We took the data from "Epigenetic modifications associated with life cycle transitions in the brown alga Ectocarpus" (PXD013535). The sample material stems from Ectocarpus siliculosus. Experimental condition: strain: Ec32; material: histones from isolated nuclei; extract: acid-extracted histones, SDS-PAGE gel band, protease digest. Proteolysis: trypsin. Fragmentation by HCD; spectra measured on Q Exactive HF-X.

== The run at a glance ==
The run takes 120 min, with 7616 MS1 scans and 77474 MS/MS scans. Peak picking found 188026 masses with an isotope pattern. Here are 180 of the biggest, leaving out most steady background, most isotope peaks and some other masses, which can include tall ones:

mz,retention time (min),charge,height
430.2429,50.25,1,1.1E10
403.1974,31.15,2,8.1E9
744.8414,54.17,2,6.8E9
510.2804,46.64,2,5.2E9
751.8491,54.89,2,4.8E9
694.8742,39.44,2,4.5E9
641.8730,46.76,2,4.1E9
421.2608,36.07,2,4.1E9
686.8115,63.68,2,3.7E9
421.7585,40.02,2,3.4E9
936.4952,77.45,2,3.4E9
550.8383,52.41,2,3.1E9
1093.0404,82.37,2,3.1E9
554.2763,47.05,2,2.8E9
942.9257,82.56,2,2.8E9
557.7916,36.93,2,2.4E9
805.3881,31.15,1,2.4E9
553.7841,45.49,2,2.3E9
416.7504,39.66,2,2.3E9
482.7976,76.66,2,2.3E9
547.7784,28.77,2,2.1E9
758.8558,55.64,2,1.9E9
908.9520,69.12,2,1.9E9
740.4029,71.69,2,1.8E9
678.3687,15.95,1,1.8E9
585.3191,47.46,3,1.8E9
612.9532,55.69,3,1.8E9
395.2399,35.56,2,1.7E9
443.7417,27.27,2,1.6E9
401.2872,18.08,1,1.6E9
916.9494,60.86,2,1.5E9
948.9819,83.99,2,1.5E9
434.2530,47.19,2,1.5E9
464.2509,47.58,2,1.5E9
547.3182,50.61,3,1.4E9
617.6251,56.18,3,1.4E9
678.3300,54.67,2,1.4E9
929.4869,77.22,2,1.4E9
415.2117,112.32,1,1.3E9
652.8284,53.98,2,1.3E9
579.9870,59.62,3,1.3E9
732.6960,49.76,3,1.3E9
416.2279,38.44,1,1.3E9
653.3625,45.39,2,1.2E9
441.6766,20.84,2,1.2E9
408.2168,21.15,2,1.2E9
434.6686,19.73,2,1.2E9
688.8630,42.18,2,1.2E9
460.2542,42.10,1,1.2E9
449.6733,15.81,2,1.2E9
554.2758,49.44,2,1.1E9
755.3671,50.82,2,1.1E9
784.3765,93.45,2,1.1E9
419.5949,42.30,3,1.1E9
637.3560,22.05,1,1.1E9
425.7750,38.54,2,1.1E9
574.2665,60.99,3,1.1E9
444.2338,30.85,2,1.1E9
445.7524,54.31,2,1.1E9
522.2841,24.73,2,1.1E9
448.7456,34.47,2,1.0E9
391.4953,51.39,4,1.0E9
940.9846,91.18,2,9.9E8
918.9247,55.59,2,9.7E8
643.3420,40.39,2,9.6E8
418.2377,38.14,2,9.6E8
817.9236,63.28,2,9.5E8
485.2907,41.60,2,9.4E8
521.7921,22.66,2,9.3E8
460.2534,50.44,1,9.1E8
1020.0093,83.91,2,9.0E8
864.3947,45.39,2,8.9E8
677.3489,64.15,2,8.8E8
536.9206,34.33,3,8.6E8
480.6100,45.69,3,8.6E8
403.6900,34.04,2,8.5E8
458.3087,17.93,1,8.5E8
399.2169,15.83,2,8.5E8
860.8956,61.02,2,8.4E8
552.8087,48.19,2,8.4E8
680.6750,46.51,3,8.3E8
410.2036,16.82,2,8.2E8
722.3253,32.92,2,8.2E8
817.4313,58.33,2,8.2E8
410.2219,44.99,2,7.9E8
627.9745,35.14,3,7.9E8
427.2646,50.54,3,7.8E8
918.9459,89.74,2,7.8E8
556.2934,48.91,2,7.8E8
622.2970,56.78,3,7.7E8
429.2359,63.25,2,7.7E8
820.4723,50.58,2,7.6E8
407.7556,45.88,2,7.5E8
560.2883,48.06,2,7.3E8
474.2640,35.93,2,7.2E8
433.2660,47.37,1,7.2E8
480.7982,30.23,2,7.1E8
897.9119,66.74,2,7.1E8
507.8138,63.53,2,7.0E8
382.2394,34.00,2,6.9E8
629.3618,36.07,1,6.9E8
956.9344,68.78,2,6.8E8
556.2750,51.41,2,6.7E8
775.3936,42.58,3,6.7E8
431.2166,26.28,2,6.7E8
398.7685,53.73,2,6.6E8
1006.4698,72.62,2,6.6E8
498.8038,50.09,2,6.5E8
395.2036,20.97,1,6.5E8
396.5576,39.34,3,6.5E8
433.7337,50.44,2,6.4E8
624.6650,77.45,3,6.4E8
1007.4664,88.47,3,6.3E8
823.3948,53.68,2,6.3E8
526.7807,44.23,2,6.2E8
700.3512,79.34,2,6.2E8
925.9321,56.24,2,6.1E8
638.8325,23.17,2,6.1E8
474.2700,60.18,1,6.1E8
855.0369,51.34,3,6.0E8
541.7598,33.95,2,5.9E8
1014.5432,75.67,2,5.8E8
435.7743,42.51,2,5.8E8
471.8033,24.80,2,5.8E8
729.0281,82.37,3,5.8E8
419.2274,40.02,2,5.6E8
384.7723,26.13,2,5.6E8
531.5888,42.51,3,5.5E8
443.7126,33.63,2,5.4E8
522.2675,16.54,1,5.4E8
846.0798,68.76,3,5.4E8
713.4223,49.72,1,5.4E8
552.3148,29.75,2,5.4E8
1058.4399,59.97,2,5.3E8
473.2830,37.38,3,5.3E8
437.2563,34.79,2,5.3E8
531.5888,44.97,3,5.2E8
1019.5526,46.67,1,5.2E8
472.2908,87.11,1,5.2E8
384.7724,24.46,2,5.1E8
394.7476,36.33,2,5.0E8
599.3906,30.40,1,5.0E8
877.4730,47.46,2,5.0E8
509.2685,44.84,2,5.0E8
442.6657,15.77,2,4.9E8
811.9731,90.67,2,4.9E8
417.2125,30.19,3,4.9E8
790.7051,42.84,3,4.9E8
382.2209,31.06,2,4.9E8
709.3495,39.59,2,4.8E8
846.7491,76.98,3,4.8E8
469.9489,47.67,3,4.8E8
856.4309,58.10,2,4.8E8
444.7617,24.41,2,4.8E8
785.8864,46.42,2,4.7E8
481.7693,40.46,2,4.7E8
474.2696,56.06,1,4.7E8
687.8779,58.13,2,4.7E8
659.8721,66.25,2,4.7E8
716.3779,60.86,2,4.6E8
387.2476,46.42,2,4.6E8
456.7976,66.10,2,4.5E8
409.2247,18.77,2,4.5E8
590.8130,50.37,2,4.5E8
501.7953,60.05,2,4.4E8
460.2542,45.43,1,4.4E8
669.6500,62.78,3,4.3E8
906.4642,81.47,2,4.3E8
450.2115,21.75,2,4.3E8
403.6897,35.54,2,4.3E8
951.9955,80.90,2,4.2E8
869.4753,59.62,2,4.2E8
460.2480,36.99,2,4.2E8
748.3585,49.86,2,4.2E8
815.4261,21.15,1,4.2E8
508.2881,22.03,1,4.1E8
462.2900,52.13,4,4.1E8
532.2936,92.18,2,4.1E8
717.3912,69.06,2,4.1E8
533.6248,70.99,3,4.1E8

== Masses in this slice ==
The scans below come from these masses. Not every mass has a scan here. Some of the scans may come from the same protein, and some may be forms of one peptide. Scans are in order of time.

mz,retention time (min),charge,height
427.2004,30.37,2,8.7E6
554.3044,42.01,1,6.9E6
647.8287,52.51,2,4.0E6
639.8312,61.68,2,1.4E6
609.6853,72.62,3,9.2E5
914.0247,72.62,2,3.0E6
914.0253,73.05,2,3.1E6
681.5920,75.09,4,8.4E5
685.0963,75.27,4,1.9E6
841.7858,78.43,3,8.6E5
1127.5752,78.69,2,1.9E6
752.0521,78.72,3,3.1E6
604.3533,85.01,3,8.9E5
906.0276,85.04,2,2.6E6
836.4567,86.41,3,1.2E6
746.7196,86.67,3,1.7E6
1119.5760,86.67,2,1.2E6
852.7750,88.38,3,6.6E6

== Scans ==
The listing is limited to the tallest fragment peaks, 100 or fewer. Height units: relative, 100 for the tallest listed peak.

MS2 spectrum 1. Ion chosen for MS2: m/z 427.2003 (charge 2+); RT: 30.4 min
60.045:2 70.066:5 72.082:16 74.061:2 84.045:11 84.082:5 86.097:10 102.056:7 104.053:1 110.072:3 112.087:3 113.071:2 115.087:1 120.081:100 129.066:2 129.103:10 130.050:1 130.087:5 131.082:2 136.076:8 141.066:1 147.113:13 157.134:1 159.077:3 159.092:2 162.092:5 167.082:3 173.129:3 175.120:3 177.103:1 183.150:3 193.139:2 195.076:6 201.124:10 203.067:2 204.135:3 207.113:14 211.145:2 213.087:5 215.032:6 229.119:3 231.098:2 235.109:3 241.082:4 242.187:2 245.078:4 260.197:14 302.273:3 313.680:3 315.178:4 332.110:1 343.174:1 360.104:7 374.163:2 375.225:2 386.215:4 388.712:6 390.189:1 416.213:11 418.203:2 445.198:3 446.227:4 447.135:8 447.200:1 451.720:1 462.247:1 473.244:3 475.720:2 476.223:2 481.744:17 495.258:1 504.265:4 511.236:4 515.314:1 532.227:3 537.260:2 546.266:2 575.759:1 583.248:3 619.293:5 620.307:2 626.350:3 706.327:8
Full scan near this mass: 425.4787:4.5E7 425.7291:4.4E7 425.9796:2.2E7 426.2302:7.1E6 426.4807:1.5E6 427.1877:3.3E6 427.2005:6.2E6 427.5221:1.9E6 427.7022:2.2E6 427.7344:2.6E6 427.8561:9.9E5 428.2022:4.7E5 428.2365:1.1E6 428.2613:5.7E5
What each peak is:
* 147.113 = y1
* 260.197 = y2
* 375.225 = y3
* 504.265 = y4
* 619.293 = y5
* 706.327 = y6
* 235.109 = b2
* 129.103 = y1-H2O
* 130.087 = y1-NH3
* 242.187 = y2-H2O
* 207.113 = a2
* 201.124 = int DI-CO
* 203.067 = int SD
* 229.119 = int DI
* 245.078 = int DE
* 332.110 = int SDE
* 360.104 = int DED
* 447.135 = int SDED
* 60.045 = imm(S)
* 84.045 = imm(E-H2O)
* 84.082 = imm(K-NH3)
* 86.097 = imm(L/I)
* 102.056 = imm(E)
* 120.081 = imm(F)
ID: FSDEDIK
ID confidence: 0.98

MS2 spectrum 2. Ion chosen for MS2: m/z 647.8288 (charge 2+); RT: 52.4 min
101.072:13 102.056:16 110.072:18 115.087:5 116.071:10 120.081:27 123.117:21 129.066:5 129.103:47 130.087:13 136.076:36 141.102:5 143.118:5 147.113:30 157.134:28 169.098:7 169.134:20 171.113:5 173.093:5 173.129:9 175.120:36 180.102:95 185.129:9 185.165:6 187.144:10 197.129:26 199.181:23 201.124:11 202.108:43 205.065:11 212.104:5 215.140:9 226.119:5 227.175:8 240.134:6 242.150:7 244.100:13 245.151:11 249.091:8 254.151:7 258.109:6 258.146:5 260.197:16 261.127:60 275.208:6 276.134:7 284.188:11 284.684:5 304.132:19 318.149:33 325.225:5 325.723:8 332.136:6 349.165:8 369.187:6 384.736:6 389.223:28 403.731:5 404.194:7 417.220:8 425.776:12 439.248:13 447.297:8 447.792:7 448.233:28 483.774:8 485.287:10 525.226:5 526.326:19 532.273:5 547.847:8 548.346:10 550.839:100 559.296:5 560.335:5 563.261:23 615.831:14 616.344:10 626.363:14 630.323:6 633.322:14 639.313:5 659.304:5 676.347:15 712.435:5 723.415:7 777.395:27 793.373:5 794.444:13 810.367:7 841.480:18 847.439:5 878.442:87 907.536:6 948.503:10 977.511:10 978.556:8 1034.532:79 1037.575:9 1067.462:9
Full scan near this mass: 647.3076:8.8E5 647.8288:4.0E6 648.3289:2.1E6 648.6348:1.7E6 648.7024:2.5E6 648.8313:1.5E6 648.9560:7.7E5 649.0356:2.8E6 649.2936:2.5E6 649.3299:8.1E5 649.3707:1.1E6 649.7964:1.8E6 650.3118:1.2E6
What each peak is:
* 175.120 = y1
* 349.165 = y2
* 448.233 = y3
* 563.261 = y4
* 676.347 = y5
* 777.395 = y6
* 878.442 = y7
* 977.511 = y8
* 1034.532 = y9
* 261.127 = b2
* 318.149 = b3
* 417.220 = b4
* 332.136 = y2-NH3
* 197.129 = b2-CH4SO
* 254.151 = b3-CH4SO
* 389.223 = a4
* 615.831 = precursor-CH4SO^2
* 639.313 = precursor-NH3^2
* 240.134 = int GVT-H2O
* 258.146 = int GVT
* 304.132 = int M[Oxidation]GV
ID: LM[Oxidation]GVTTLDVC[Propionamide]R
ID confidence: 0.90

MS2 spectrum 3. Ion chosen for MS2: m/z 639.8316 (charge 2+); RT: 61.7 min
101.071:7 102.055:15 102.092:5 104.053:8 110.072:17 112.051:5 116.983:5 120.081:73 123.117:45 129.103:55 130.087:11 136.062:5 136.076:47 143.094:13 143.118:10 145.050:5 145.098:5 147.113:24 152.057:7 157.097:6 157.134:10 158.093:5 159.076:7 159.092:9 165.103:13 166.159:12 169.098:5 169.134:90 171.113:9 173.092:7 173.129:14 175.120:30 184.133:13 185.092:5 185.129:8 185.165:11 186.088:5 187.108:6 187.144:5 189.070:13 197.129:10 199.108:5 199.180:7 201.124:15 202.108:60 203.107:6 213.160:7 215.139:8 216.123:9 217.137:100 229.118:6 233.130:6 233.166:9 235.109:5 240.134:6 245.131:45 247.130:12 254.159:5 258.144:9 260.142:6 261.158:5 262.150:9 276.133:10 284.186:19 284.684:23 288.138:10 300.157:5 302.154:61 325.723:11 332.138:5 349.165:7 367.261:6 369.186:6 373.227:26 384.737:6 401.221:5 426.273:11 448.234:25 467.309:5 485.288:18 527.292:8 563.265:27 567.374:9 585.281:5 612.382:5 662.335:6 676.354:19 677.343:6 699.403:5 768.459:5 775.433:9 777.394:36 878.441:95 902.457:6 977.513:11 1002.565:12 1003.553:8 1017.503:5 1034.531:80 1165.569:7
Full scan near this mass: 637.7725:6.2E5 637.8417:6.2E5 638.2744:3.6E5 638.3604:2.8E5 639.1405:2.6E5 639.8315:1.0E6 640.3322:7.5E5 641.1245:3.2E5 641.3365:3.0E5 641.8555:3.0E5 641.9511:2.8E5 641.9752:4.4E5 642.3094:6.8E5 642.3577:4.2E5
Relative to scan 2, this peptide measures about 15.99 Da lighter. Recurring here: that scan's y2, y3, y4, y5, y6, y7, y8 and y9. Moved by the same mass: that scan's b2 to 245.131, b3 to 302.154, b4 to 401.221.
What each peak is:
* 175.120 = y1
* 349.165 = y2
* 448.234 = y3
* 563.265 = y4
* 676.354 = y5
* 777.394 = y6
* 878.441 = y7
* 977.513 = y8
* 1034.531 = y9
* 1165.569 = y10
* 245.131 = b2
* 302.154 = b3
* 401.221 = b4
* 158.093 = y1-NH3
* 332.138 = y2-NH3
* 1017.503 = y9-NH3
* 217.137 = a2
* 373.227 = a4
* 240.134 = int GVT-H2O
* 258.144 = int GVT
* 288.138 = int MGV
* 104.053 = imm(M)
ID: LMGVTTLDVC[Propionamide]R
ID confidence: 0.90

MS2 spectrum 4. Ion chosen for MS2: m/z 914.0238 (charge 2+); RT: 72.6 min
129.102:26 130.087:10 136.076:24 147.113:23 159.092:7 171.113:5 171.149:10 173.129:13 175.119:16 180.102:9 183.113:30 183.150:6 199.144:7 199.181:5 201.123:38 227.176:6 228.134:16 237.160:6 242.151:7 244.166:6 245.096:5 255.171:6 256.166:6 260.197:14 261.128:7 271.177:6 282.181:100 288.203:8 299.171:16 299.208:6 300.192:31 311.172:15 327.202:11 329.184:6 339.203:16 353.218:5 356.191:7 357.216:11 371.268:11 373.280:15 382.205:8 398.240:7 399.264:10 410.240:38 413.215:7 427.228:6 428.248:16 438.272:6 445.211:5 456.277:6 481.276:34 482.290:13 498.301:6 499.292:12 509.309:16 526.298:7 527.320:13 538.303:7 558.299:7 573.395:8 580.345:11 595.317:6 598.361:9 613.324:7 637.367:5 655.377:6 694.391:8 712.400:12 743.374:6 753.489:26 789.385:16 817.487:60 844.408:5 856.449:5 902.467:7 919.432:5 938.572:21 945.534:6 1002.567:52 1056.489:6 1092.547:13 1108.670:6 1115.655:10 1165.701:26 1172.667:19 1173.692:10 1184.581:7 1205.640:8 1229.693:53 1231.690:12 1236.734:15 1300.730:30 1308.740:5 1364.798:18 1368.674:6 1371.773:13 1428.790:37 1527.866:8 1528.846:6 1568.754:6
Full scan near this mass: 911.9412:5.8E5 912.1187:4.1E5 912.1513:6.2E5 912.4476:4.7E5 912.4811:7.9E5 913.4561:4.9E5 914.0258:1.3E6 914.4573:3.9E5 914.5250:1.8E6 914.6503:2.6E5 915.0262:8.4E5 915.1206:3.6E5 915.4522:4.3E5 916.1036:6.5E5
What each peak is:
* 147.113 = y1
* 260.197 = y2
* 373.280 = y3
* 573.395 = y5
* 817.487 = y7
* 1002.567 = y9
* 1115.655 = y10
* 1172.667 = y11
* 1229.693 = y12
* 1300.730 = y13
* 1371.773 = y14
* 1428.790 = y15
* 1527.866 = y16
* 201.123 = b2
* 300.192 = b3
* 399.264 = b4
* 456.277 = b5
* 527.320 = b6
* 598.361 = b7
* 655.377 = b8
* 712.400 = b9
* 129.102 = y1-H2O
* 130.087 = y1-NH3
* 753.489 = y7-CH4SO
* 938.572 = y9-CH4SO
* 1108.670 = y11-CH4SO
* 1165.701 = y12-CH4SO
* 1236.734 = y13-CH4SO
* 1364.798 = y15-CH4SO
* 183.113 = b2-H2O
* 282.181 = b3-H2O
* 438.272 = b5-H2O
* 509.309 = b6-H2O
* 580.345 = b7-H2O
* 637.367 = b8-H2O
* 694.391 = b9-H2O
* 173.129 = a2
* 371.268 = a4
* 171.113 = int GI
* 171.149 = int VV-CO
* 199.144 = int VV
* 199.181 = int LL-CO
* 227.176 = int LL
* 228.134 = int VGA
* 245.096 = int PM[Oxidation]
* 256.166 = int VVG
* 299.171 = int IGQ
* 327.202 = int VVGA
* 356.191 = int GIGQ
* 357.216 = int TVVG
* 445.211 = int PM[Oxidation]SL
* 558.299 = int PM[Oxidation]SLL
ID: VTVVGAAGGIGQPM[Oxidation]SLLLK
ID confidence: 0.99

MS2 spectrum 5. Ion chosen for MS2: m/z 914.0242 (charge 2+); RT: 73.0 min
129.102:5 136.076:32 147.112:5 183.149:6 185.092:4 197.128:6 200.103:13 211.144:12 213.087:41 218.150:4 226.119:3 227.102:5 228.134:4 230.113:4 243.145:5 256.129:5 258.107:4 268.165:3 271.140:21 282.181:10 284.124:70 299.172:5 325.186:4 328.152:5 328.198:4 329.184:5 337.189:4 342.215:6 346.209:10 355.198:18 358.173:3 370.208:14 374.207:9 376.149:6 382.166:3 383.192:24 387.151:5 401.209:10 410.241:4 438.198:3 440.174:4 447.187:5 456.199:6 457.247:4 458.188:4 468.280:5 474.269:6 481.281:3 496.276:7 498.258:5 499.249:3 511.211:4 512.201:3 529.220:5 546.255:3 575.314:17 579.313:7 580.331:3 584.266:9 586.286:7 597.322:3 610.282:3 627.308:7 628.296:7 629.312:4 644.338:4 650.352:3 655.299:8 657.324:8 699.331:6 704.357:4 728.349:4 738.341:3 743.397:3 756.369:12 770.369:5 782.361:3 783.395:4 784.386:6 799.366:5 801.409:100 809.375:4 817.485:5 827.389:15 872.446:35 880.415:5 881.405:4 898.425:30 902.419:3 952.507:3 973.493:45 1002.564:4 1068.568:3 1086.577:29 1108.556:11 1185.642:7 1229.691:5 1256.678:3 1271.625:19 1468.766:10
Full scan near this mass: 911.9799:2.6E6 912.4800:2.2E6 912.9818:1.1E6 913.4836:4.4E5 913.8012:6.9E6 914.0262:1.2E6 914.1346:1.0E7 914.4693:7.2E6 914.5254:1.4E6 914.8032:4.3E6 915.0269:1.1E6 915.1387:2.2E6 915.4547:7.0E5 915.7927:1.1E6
Same precursor as scan 4 and at about the same time. Recurring here: scan 4's y1, y7, y9 and y12.
What each peak is:
* 147.112 = y1
* 817.485 = y7
* 1002.564 = y9
* 1229.691 = y12
* 129.102 = y1-H2O
* 282.181 = b3-H2O
ID: VTVVGAAGGIGQPM[Oxidation]SLLLK
ID confidence: 0.60

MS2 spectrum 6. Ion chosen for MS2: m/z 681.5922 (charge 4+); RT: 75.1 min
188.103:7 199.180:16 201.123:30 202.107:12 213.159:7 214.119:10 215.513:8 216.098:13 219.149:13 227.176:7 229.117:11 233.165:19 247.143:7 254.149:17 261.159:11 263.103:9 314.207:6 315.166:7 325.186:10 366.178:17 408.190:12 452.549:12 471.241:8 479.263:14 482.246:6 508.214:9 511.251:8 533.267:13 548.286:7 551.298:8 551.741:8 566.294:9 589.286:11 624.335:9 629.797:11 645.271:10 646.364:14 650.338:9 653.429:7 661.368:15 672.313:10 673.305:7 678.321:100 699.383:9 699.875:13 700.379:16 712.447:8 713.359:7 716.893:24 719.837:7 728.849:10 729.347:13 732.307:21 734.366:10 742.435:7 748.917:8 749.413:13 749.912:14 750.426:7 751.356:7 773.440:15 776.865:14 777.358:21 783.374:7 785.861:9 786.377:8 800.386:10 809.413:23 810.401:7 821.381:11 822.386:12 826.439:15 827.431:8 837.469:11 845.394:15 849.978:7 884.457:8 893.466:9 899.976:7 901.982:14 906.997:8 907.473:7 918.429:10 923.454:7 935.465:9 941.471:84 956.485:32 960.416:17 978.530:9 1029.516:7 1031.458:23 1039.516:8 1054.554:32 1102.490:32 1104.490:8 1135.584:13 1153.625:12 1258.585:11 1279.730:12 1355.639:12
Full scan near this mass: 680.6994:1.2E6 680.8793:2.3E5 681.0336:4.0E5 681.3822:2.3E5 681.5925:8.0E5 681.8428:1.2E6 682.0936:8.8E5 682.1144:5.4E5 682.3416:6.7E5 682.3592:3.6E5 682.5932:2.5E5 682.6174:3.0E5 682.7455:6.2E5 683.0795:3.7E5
What each peak is:
* 508.214 = y4
* 645.271 = y5
* 732.307 = y6
* 845.394 = y7
* 960.416 = y8
* 1031.458 = y9
* 1102.490 = y10
* 551.741 = y10^2
* 1258.585 = y12
* 629.797 = y12^2
* 1355.639 = y13
* 678.321 = y13^2
* 452.549 = y13^3
* 728.849 = y14^2
* 785.861 = y15^2
* 229.117 = b2
* 366.178 = b3
* 479.263 = b4
* 566.294 = b5
* 826.439 = b7
* 941.471 = b8
* 471.241 = b8^2
* 1054.554 = b9
* 1153.625 = b10
* 719.837 = y14-H2O^2
* 776.865 = y15-H2O^2
* 777.358 = y15-NH3^2
* 548.286 = b5-H2O
* 661.368 = b6-H2O
* 923.454 = b8-H2O
* 201.123 = a2
* 188.103 = int NT-CO
* 213.159 = int IV
* 214.119 = int VN
* 216.098 = int NT
* 233.165 = int LF-CO
* 254.149 = int PGV
* 261.159 = int LF
* 263.103 = int FD
* 314.207 = int LSL
* 315.166 = int VNT
* 325.186 = int PGVA
* 511.251 = int PGVAAD
* 729.347 = y14^2 iso1
ID: VEHLSLFDIVNTPGVAADISHC[Carbamidomethyl]NSK
ID confidence: 0.99

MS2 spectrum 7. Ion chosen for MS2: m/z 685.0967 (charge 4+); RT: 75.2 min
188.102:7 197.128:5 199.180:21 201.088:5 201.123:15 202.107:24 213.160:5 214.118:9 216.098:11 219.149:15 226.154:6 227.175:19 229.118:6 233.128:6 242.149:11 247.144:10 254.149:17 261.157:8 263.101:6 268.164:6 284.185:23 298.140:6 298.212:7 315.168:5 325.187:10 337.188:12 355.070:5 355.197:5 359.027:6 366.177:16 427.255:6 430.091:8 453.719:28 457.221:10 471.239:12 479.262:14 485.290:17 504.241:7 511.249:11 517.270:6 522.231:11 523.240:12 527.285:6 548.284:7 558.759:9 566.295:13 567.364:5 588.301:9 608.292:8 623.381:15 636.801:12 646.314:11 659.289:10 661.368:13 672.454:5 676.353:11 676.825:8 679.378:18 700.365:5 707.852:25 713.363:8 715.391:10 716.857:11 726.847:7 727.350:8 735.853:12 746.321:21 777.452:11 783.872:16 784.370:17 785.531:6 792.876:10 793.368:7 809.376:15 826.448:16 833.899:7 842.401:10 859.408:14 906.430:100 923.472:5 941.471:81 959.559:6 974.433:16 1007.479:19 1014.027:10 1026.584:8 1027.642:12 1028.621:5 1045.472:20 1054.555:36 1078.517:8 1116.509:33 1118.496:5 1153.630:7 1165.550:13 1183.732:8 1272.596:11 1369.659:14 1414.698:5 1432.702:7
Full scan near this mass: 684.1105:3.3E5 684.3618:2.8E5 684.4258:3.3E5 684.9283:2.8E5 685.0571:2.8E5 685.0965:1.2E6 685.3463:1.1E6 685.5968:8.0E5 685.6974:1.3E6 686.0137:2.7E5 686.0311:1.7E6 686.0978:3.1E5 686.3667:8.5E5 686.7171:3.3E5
Compared with scan 6, this peptide measures about 14.02 Da heavier. The peaks in common include that scan's b3, b4, b5, b7, b8, b8^2, b9 and b10. Moved by the same mass: scan 6's y4 to 522.231, y5 to 659.289, y6 to 746.321, y7 to 859.408, y8 to 974.433.
What each peak is:
* 522.231 = y4
* 659.289 = y5
* 746.321 = y6
* 859.408 = y7
* 974.433 = y8
* 1045.472 = y9
* 523.240 = y9^2
* 1116.509 = y10
* 558.759 = y10^2
* 608.292 = y11^2
* 1272.596 = y12
* 636.801 = y12^2
* 1369.659 = y13
* 457.221 = y13^3
* 735.853 = y14^2
* 792.876 = y15^2
* 842.401 = y16^2
* 229.118 = b2
* 366.177 = b3
* 479.262 = b4
* 566.295 = b5
* 679.378 = b6
* 826.448 = b7
* 941.471 = b8
* 471.239 = b8^2
* 1054.555 = b9
* 1153.630 = b10
* 726.847 = y14-H2O^2
* 783.872 = y15-H2O^2
* 784.370 = y15-NH3^2
* 833.899 = y16-NH3^2
* 548.284 = b5-H2O
* 661.368 = b6-H2O
* 676.353 = b12-NH3^2
* 201.123 = a2
* 188.102 = int NT-CO
* 213.160 = int IV
* 214.118 = int VN
* 216.098 = int NT
* 242.149 = int VAA
* 254.149 = int PGV
* 261.157 = int LF
* 263.101 = int FD
* 315.168 = int VNT
* 325.187 = int PGVA
* 355.197 = int TPGV
* 511.249 = int PGVAAD
* 727.350 = y14-H2O^2 iso1
ID: VEHLSLFDIVNTPGVAADISHC[Propionamide]NSK
ID confidence: 0.70

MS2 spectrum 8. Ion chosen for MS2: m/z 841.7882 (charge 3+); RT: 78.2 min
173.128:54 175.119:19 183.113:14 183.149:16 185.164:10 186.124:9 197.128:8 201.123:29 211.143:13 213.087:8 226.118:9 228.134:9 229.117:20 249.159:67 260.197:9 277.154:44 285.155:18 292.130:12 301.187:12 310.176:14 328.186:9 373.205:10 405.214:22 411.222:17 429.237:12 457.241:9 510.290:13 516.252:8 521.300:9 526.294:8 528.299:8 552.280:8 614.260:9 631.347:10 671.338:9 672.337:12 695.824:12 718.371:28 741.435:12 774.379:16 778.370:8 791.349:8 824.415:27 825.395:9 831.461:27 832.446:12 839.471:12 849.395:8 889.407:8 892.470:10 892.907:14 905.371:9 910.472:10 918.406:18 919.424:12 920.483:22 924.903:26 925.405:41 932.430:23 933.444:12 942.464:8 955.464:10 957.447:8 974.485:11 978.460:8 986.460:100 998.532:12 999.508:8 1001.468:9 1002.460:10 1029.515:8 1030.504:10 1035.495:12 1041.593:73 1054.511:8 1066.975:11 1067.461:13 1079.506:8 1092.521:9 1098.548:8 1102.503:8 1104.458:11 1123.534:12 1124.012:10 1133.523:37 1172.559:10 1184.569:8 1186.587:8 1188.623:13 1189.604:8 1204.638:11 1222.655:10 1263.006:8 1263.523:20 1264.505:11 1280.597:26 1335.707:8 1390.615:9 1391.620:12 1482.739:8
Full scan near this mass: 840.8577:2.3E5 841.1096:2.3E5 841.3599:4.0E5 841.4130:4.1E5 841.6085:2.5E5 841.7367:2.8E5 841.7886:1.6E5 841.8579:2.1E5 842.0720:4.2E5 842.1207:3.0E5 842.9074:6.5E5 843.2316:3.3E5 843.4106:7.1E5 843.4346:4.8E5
What each peak is:
* 631.347 = y6
* 718.371 = y7
* 831.461 = y8
* 1041.593 = y10
* 521.300 = y10^2
* 1188.623 = y11
* 998.532 = y20^2
* 229.117 = b2
* 328.186 = b3
* 429.237 = b4
* 528.299 = b5
* 1222.655 = b13
* 1335.707 = b14
* 1482.739 = b15
* 310.176 = b3-H2O
* 411.222 = b4-H2O
* 510.290 = b5-H2O
* 1204.638 = b13-H2O
* 201.123 = a2
* 228.134 = int IGG
* 373.205 = int GTTI
ID: LDVTVIGGHAGTTIM[Oxidation]PLLSQVEGAK
ID confidence: 0.90

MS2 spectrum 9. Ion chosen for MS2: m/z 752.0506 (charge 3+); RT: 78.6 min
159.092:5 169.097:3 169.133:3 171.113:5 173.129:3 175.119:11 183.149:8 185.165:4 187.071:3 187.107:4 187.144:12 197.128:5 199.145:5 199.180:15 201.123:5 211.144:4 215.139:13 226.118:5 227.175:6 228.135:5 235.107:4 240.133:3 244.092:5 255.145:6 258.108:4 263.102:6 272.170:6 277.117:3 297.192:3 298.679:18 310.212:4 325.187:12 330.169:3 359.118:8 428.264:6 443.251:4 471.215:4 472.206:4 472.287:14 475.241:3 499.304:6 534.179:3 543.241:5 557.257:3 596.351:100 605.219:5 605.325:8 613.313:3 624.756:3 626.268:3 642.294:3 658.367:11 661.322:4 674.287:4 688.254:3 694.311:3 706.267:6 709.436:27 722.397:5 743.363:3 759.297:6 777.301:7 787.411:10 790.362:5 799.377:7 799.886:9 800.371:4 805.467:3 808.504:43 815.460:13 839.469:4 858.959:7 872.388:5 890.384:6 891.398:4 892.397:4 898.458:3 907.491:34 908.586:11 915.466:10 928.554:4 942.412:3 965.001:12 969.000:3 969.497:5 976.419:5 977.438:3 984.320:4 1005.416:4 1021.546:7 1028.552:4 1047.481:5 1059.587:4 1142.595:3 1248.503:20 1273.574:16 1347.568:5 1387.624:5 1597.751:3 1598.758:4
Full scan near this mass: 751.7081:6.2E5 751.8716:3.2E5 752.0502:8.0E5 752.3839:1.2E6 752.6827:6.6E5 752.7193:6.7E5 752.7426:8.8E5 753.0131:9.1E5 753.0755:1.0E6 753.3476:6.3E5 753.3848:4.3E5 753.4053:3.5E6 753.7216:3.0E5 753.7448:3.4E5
What each peak is:
* 175.119 = y1
* 272.170 = y2
* 428.264 = y4
* 499.304 = y5
* 596.351 = y6
* 298.679 = y6^2
* 709.436 = y7
* 808.504 = y8
* 258.108 = b3
* 534.179 = b5
* 605.219 = b6
* 706.267 = b7
* 777.301 = b8
* 890.384 = b9
* 1005.416 = b10
* 1248.503 = b13
* 1347.568 = b14
* 255.145 = y2-NH3
* 688.254 = b7-H2O
* 759.297 = b8-H2O
* 872.388 = b9-H2O
* 226.118 = int PAG
* 228.135 = int AGV
* 244.092 = int DGA
* 310.212 = int VIP
* 325.187 = int PAGV
* 359.118 = int DGAD
ID: GAEEM[Oxidation]ATALDGADVVVIPAGVPR
ID confidence: 0.99

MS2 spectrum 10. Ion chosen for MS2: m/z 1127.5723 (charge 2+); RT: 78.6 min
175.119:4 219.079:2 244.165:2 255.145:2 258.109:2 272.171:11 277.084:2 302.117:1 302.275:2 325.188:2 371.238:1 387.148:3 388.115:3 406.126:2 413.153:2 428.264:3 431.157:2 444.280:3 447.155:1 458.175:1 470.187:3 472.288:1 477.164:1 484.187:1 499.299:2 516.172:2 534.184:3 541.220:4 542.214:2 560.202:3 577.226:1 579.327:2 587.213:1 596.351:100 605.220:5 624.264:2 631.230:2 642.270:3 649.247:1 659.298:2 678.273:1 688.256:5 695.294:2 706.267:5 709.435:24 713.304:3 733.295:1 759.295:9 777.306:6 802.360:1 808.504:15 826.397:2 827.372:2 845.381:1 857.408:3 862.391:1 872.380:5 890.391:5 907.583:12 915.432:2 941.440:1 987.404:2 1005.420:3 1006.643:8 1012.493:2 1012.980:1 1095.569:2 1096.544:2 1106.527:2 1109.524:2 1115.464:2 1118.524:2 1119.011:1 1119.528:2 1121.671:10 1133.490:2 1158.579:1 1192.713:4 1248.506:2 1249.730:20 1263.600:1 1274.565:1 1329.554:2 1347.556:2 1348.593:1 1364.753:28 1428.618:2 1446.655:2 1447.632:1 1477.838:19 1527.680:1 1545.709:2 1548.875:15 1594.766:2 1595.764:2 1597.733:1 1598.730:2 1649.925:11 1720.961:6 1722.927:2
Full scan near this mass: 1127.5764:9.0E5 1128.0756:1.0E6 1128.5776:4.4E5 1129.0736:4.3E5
Same neutral mass as scan 9, in a different charge state and at about the same time. Shared peaks include that scan's b13, y1, y2, y4, y5, y6, y7 and y8.
What each peak is:
* 175.119 = y1
* 272.171 = y2
* 371.238 = y3
* 428.264 = y4
* 499.299 = y5
* 596.351 = y6
* 709.435 = y7
* 808.504 = y8
* 907.583 = y9
* 1006.643 = y10
* 1121.671 = y11
* 1192.713 = y12
* 1249.730 = y13
* 1364.753 = y14
* 1477.838 = y15
* 1548.875 = y16
* 1649.925 = y17
* 1720.961 = y18
* 258.109 = b3
* 387.148 = b4
* 534.184 = b5
* 605.220 = b6
* 706.267 = b7
* 777.306 = b8
* 890.391 = b9
* 1005.420 = b10
* 1133.490 = b12
* 1248.506 = b13
* 1446.655 = b15
* 1545.709 = b16
* 255.145 = y2-NH3
* 579.327 = y6-NH3
* 470.187 = b5-CH4SO
* 516.172 = b5-H2O
* 587.213 = b6-H2O
* 642.270 = b7-CH4SO
* 688.256 = b7-H2O
* 759.295 = b8-H2O
* 826.397 = b9-CH4SO
* 872.380 = b9-H2O
* 987.404 = b10-H2O
* 1115.464 = b12-H2O
* 1329.554 = b14-H2O
* 1428.618 = b15-H2O
* 577.226 = a6
* 678.273 = a7
* 1095.569 = precursor-CH4SO^2
* 219.079 = int M[Oxidation]A
* 277.084 = int EM[Oxidation]
* 325.188 = int PAGV
* 388.115 = int EEM[Oxidation]-H2O
* 406.126 = int EEM[Oxidation]
* 477.164 = int AEEM[Oxidation]
ID: GAEEM[Oxidation]ATALDGADVVVIPAGVPR
ID confidence: 0.99

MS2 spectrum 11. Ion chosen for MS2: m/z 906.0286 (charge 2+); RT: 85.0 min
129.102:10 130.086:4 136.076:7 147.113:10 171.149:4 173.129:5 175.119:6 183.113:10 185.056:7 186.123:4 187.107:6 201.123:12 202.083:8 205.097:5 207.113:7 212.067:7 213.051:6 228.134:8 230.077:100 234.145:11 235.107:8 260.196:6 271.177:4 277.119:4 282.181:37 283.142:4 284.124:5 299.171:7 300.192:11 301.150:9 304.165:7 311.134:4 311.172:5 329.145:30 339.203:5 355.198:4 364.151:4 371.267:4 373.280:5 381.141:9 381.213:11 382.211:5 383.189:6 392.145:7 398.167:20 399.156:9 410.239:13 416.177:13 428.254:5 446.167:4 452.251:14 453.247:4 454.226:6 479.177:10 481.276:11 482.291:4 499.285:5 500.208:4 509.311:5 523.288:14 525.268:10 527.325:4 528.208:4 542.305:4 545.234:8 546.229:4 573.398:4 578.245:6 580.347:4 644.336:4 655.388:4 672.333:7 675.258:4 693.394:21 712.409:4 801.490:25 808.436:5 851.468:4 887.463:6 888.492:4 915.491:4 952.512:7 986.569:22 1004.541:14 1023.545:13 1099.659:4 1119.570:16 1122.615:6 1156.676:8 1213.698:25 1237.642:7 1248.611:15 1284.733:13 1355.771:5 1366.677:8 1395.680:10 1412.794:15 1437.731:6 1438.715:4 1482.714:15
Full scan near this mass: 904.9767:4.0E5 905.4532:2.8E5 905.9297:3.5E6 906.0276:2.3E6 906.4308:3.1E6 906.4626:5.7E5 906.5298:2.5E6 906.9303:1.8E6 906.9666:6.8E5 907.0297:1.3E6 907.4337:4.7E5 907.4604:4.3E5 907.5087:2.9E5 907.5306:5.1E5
Compared with scan 4, the neutral mass is about 15.99 Da lighter. Recurring here: that scan's b2, b3, y1, y2, y3 and y5. Moved by the same mass: scan 4's y7 to 801.490, y9 to 986.569, y10 to 1099.659, y11 to 1156.676, y12 to 1213.698.
What each peak is:
* 147.113 = y1
* 260.196 = y2
* 373.280 = y3
* 573.398 = y5
* 801.490 = y7
* 986.569 = y9
* 1099.659 = y10
* 1156.676 = y11
* 1213.698 = y12
* 1284.733 = y13
* 1355.771 = y14
* 1412.794 = y15
* 201.123 = b2
* 300.192 = b3
* 129.102 = y1-H2O
* 130.086 = y1-NH3
* 183.113 = b2-H2O
* 282.181 = b3-H2O
* 509.311 = b6-H2O
* 580.347 = b7-H2O
* 173.129 = a2
* 228.134 = int VGA
* 283.142 = int GQP
* 299.171 = int IGQ
* 655.388 = int PMSLLL
ID: VTVVGAAGGIGQPMSLLLK
ID confidence: 0.99
Probable second peptide in the scan: FGVAAEDVATTAYEIVR, charge 2, m/z 906.46; its peaks: y1 175.119, b2 205.097, b3 304.165, y8 952.512, y9 1023.545, y10 1122.615, y11 1237.642, y12 1366.677, y13 1437.731

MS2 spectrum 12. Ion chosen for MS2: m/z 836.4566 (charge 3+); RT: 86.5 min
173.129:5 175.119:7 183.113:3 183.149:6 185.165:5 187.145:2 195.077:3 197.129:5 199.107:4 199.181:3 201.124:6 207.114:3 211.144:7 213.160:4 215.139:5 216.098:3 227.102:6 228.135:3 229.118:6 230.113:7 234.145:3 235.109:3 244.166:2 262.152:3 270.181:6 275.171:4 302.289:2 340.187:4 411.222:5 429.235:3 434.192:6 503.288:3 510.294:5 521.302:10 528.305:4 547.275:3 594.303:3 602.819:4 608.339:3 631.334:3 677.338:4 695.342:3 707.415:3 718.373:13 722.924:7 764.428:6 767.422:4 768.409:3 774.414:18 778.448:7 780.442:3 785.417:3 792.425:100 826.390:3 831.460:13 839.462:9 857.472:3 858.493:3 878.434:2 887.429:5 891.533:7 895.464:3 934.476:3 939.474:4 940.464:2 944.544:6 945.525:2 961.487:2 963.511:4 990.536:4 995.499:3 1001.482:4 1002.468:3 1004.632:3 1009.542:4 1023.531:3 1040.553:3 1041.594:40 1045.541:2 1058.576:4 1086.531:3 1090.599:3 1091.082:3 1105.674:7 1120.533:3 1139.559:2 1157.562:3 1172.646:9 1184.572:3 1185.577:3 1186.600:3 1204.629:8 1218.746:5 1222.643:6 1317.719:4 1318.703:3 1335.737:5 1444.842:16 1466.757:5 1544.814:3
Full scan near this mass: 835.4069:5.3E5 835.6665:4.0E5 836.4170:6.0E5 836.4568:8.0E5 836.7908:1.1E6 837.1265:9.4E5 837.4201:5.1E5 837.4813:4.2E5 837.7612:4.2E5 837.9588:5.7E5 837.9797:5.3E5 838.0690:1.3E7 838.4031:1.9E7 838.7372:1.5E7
Against scan 8, this peptide measures about 15.99 Da lighter. The peaks in common include that scan's b4, b5, b13, y6, y7, y8, y10 and y10^2. Shifted by that mass, divided by the ion's charge: that scan's b15 to 1466.757, y11 to 1172.646, y20^2 to 990.536.
What each peak is:
* 275.171 = y3
* 503.288 = y5
* 631.334 = y6
* 718.373 = y7
* 831.460 = y8
* 944.544 = y9
* 1041.594 = y10
* 521.302 = y10^2
* 1172.646 = y11
* 1544.814 = y15
* 990.536 = y20^2
* 1090.599 = y22^2
* 229.118 = b2
* 429.235 = b4
* 528.305 = b5
* 963.511 = b10
* 1222.643 = b13
* 1335.737 = b14
* 1466.757 = b15
* 411.222 = b4-H2O
* 510.294 = b5-H2O
* 945.525 = b10-H2O
* 1204.629 = b13-H2O
* 602.819 = b13-H2O^2
* 1317.719 = b14-H2O
* 201.124 = a2
* 228.135 = int IGG
* 230.113 = int AGT
* 270.181 = int VIG
ID: LDVTVIGGHAGTTIMPLLSQVEGAK
ID confidence: 0.99

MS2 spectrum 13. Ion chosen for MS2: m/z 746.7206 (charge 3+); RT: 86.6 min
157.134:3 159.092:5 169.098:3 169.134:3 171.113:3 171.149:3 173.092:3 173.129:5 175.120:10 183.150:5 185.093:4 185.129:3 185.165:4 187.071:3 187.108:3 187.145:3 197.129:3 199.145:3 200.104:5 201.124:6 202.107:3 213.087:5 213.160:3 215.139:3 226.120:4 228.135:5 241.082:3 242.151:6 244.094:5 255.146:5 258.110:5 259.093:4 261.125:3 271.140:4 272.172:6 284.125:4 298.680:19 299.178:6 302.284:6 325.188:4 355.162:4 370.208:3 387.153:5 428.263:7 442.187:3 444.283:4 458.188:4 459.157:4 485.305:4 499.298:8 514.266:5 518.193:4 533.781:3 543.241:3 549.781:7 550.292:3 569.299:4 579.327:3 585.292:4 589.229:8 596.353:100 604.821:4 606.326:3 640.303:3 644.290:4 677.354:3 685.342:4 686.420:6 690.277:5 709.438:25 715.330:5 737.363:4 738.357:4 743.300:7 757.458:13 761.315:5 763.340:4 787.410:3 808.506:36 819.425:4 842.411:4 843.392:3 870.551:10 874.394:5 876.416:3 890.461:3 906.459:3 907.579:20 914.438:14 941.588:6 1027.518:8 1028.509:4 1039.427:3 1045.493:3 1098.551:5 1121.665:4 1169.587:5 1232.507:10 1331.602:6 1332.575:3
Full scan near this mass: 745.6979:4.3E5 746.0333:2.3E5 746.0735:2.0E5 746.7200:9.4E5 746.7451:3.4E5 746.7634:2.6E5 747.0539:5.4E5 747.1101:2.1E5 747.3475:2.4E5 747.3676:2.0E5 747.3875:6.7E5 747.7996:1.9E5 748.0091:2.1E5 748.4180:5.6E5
Relative to scan 9, this peptide measures about 15.99 Da lighter. Recurring here: that scan's y1, y2, y4, y5, y6, y6^2, y7 and y8. Shifted by that mass: that scan's b5 to 518.193, b6 to 589.229, b7 to 690.277, b8 to 761.315, b9 to 874.394.
What each peak is:
* 175.120 = y1
* 272.172 = y2
* 428.263 = y4
* 499.298 = y5
* 596.353 = y6
* 298.680 = y6^2
* 709.438 = y7
* 808.506 = y8
* 907.579 = y9
* 1121.665 = y11
* 258.110 = b3
* 387.153 = b4
* 518.193 = b5
* 589.229 = b6
* 690.277 = b7
* 761.315 = b8
* 874.394 = b9
* 1232.507 = b13
* 255.146 = y2-NH3
* 579.327 = y6-NH3
* 743.300 = b8-H2O
* 157.134 = int AL-CO
* 169.098 = int PA
* 169.134 = int VP-CO
* 171.149 = int VV-CO
* 173.092 = int AT
* 185.129 = int AL
* 185.165 = int VI-CO
* 187.071 = int AD
* 197.129 = int VP
* 199.145 = int VV
* 213.160 = int VI
* 226.120 = int PAG
* 228.135 = int AGV
* 241.082 = int EE-H2O
* 244.094 = int DGA
* 259.093 = int EE
* 325.188 = int PAGV
ID: GAEEMATALDGADVVVIPAGVPR
ID confidence: 0.99
Probable second peptide in the scan: KGPPANYDAIAAQAIAAVQAGLK, charge 3, m/z 746.75; its peaks: y7 686.420, y8 757.458, b9 914.438, b10 1027.518

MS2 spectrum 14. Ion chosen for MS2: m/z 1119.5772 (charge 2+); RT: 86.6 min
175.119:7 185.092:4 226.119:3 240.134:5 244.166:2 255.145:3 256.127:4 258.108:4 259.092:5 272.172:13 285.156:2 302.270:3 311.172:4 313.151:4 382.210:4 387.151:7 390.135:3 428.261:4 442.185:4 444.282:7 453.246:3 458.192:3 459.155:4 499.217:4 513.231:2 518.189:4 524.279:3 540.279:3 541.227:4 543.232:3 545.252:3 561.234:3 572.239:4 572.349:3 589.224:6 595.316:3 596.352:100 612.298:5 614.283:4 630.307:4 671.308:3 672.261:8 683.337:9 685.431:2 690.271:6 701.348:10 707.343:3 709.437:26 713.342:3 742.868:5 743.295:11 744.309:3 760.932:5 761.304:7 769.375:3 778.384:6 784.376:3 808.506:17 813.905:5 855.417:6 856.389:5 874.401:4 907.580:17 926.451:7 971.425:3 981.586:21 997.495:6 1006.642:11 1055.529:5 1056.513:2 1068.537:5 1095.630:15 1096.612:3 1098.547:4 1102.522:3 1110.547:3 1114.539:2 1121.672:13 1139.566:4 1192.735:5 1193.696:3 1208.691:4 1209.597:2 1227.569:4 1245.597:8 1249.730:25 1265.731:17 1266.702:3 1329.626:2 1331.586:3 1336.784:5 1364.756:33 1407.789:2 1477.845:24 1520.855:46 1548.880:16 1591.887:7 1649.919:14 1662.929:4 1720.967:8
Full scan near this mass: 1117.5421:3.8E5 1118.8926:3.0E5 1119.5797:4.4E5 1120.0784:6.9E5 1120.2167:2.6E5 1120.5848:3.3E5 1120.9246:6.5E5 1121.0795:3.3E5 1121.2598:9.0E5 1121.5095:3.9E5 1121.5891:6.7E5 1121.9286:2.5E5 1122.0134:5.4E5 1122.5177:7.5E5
The same neutral mass as scan 13, in a different charge state and at about the same time. Shared peaks include scan 13's y1, y2, y4, y6, y7, y8, y9 and y11.
What each peak is:
* 175.119 = y1
* 272.172 = y2
* 428.261 = y4
* 596.352 = y6
* 709.437 = y7
* 808.506 = y8
* 907.580 = y9
* 1006.642 = y10
* 1121.672 = y11
* 1249.730 = y13
* 1364.756 = y14
* 1477.845 = y15
* 1548.880 = y16
* 1649.919 = y17
* 1720.967 = y18
* 258.108 = b3
* 387.151 = b4
* 518.189 = b5
* 589.224 = b6
* 690.271 = b7
* 761.304 = b8
* 874.401 = b9
* 1331.586 = b14
* 255.145 = y2-NH3
* 672.261 = b7-H2O
* 743.295 = b8-H2O
* 856.389 = b9-H2O
* 971.425 = b10-H2O
* 561.234 = a6
* 226.119 = int PAG
* 259.092 = int EE
* 390.135 = int EEM
ID: GAEEMATALDGADVVVIPAGVPR
ID confidence: 0.99

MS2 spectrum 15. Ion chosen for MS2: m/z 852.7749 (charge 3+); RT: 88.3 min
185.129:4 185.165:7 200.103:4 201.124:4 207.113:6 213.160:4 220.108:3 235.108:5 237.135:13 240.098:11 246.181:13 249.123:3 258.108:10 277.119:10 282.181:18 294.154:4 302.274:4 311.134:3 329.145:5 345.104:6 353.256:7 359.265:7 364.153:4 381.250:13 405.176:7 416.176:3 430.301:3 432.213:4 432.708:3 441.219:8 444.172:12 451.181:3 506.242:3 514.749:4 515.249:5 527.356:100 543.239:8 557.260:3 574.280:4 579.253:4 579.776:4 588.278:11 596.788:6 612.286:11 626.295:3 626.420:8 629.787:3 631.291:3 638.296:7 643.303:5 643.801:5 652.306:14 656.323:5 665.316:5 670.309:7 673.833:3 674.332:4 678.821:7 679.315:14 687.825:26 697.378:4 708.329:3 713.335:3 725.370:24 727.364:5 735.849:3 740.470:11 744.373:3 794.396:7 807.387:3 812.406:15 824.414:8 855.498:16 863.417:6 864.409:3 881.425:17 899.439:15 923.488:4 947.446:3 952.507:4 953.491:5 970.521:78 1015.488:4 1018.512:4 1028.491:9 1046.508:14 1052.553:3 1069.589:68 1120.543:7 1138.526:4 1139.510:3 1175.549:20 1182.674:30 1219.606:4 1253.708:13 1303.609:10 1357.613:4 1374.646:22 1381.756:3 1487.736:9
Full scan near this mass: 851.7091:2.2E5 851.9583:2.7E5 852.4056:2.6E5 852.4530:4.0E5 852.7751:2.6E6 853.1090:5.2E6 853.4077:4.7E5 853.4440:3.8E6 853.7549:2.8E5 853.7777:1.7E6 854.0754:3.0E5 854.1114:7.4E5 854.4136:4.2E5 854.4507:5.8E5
What each peak is:
* 246.181 = y2
* 359.265 = y3
* 430.301 = y4
* 527.356 = y5
* 626.420 = y6
* 740.470 = y7
* 855.498 = y8
* 970.521 = y9
* 1069.589 = y10
* 1182.674 = y11
* 1253.708 = y12
* 1381.756 = y13
* 237.135 = b2
* 294.154 = b3
* 441.219 = b4
* 612.286 = b6
* 725.370 = b7
* 812.406 = b8
* 899.439 = b9
* 1046.508 = b10
* 1175.549 = b11
* 588.278 = b11^2
* 1303.609 = b12
* 652.306 = b12^2
* 1374.646 = b13
* 687.825 = b13^2
* 1487.736 = b14
* 744.373 = b14^2
* 1015.488 = b19^2
* 952.507 = y9-H2O
* 953.491 = y9-NH3
* 1052.553 = y10-NH3
* 794.396 = b8-H2O
* 881.425 = b9-H2O
* 1028.491 = b10-H2O
* 514.749 = b10-H2O^2
* 515.249 = b10-NH3^2
* 643.303 = b12-H2O^2
* 643.801 = b12-NH3^2
* 1357.613 = b13-NH3
* 678.821 = b13-H2O^2
* 679.315 = b13-NH3^2
* 735.849 = b14-NH3^2
* 697.378 = a7
* 1018.512 = a10
* 185.129 = int AL
* 185.165 = int LV-CO
* 200.103 = int QA
* 201.124 = int LS
* 207.113 = int SF-CO
* 213.160 = int LV
* 235.108 = int SF
* 240.098 = int EQ-H2O
* 249.123 = int FE-CO
* 258.108 = int EQ
* 277.119 = int FE
* 282.181 = int PAL
* 311.134 = int EQA-H2O
* 329.145 = int EQA
* 345.104 = int DDN
* 364.153 = int SFE
* 381.250 = int VPAL
* 405.176 = int FEQ
* 444.172 = int VDDN
* 451.181 = int SSFE
ID: VHGFGNLSSFEQALVDDNVPALVK
ID confidence: 0.99

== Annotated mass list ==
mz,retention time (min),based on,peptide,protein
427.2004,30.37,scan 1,FSDEDIK,MDH4
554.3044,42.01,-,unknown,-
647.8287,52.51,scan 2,LM[Oxidation]GVTTLDVC[Propionamide]R,MDH4
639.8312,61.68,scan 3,LMGVTTLDVC[Propionamide]R,MDH4
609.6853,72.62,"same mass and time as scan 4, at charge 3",VTVVGAAGGIGQPM[Oxidation]SLLLK,MDH4
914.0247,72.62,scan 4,VTVVGAAGGIGQPM[Oxidation]SLLLK,MDH4
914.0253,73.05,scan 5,VTVVGAAGGIGQPM[Oxidation]SLLLK (uncertain),"MDH4, if the peptide is right"
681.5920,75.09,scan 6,VEHLSLFDIVNTPGVAADISHC[Carbamidomethyl]NSK,MDH4
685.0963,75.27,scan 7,VEHLSLFDIVNTPGVAADISHC[Propionamide]NSK (uncertain),"MDH4, if the peptide is right"
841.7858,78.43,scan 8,LDVTVIGGHAGTTIM[Oxidation]PLLSQVEGAK,MDH4
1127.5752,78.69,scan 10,GAEEM[Oxidation]ATALDGADVVVIPAGVPR,MDH4
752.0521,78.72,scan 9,GAEEM[Oxidation]ATALDGADVVVIPAGVPR,MDH4
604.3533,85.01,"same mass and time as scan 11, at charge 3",VTVVGAAGGIGQPMSLLLK,MDH4
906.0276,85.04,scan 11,VTVVGAAGGIGQPMSLLLK,MDH4
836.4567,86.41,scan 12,LDVTVIGGHAGTTIMPLLSQVEGAK,MDH4
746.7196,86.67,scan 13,GAEEMATALDGADVVVIPAGVPR,MDH4
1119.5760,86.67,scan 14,GAEEMATALDGADVVVIPAGVPR,MDH4
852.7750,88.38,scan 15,VHGFGNLSSFEQALVDDNVPALVK,MDH4

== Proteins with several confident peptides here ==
- Scans 1, 2, 3, 4, 6, 8, 9, 10, 11, 12, 13, 14 and 15: 7 peptides of Malate dehydrogenase (MDH4, D8LQM3). These scans cover residues 40-58, 63-87, 95-117, 179-189, 205-236 and 314-337 of its 349 residues. Scans 5 and 7 may belong here too.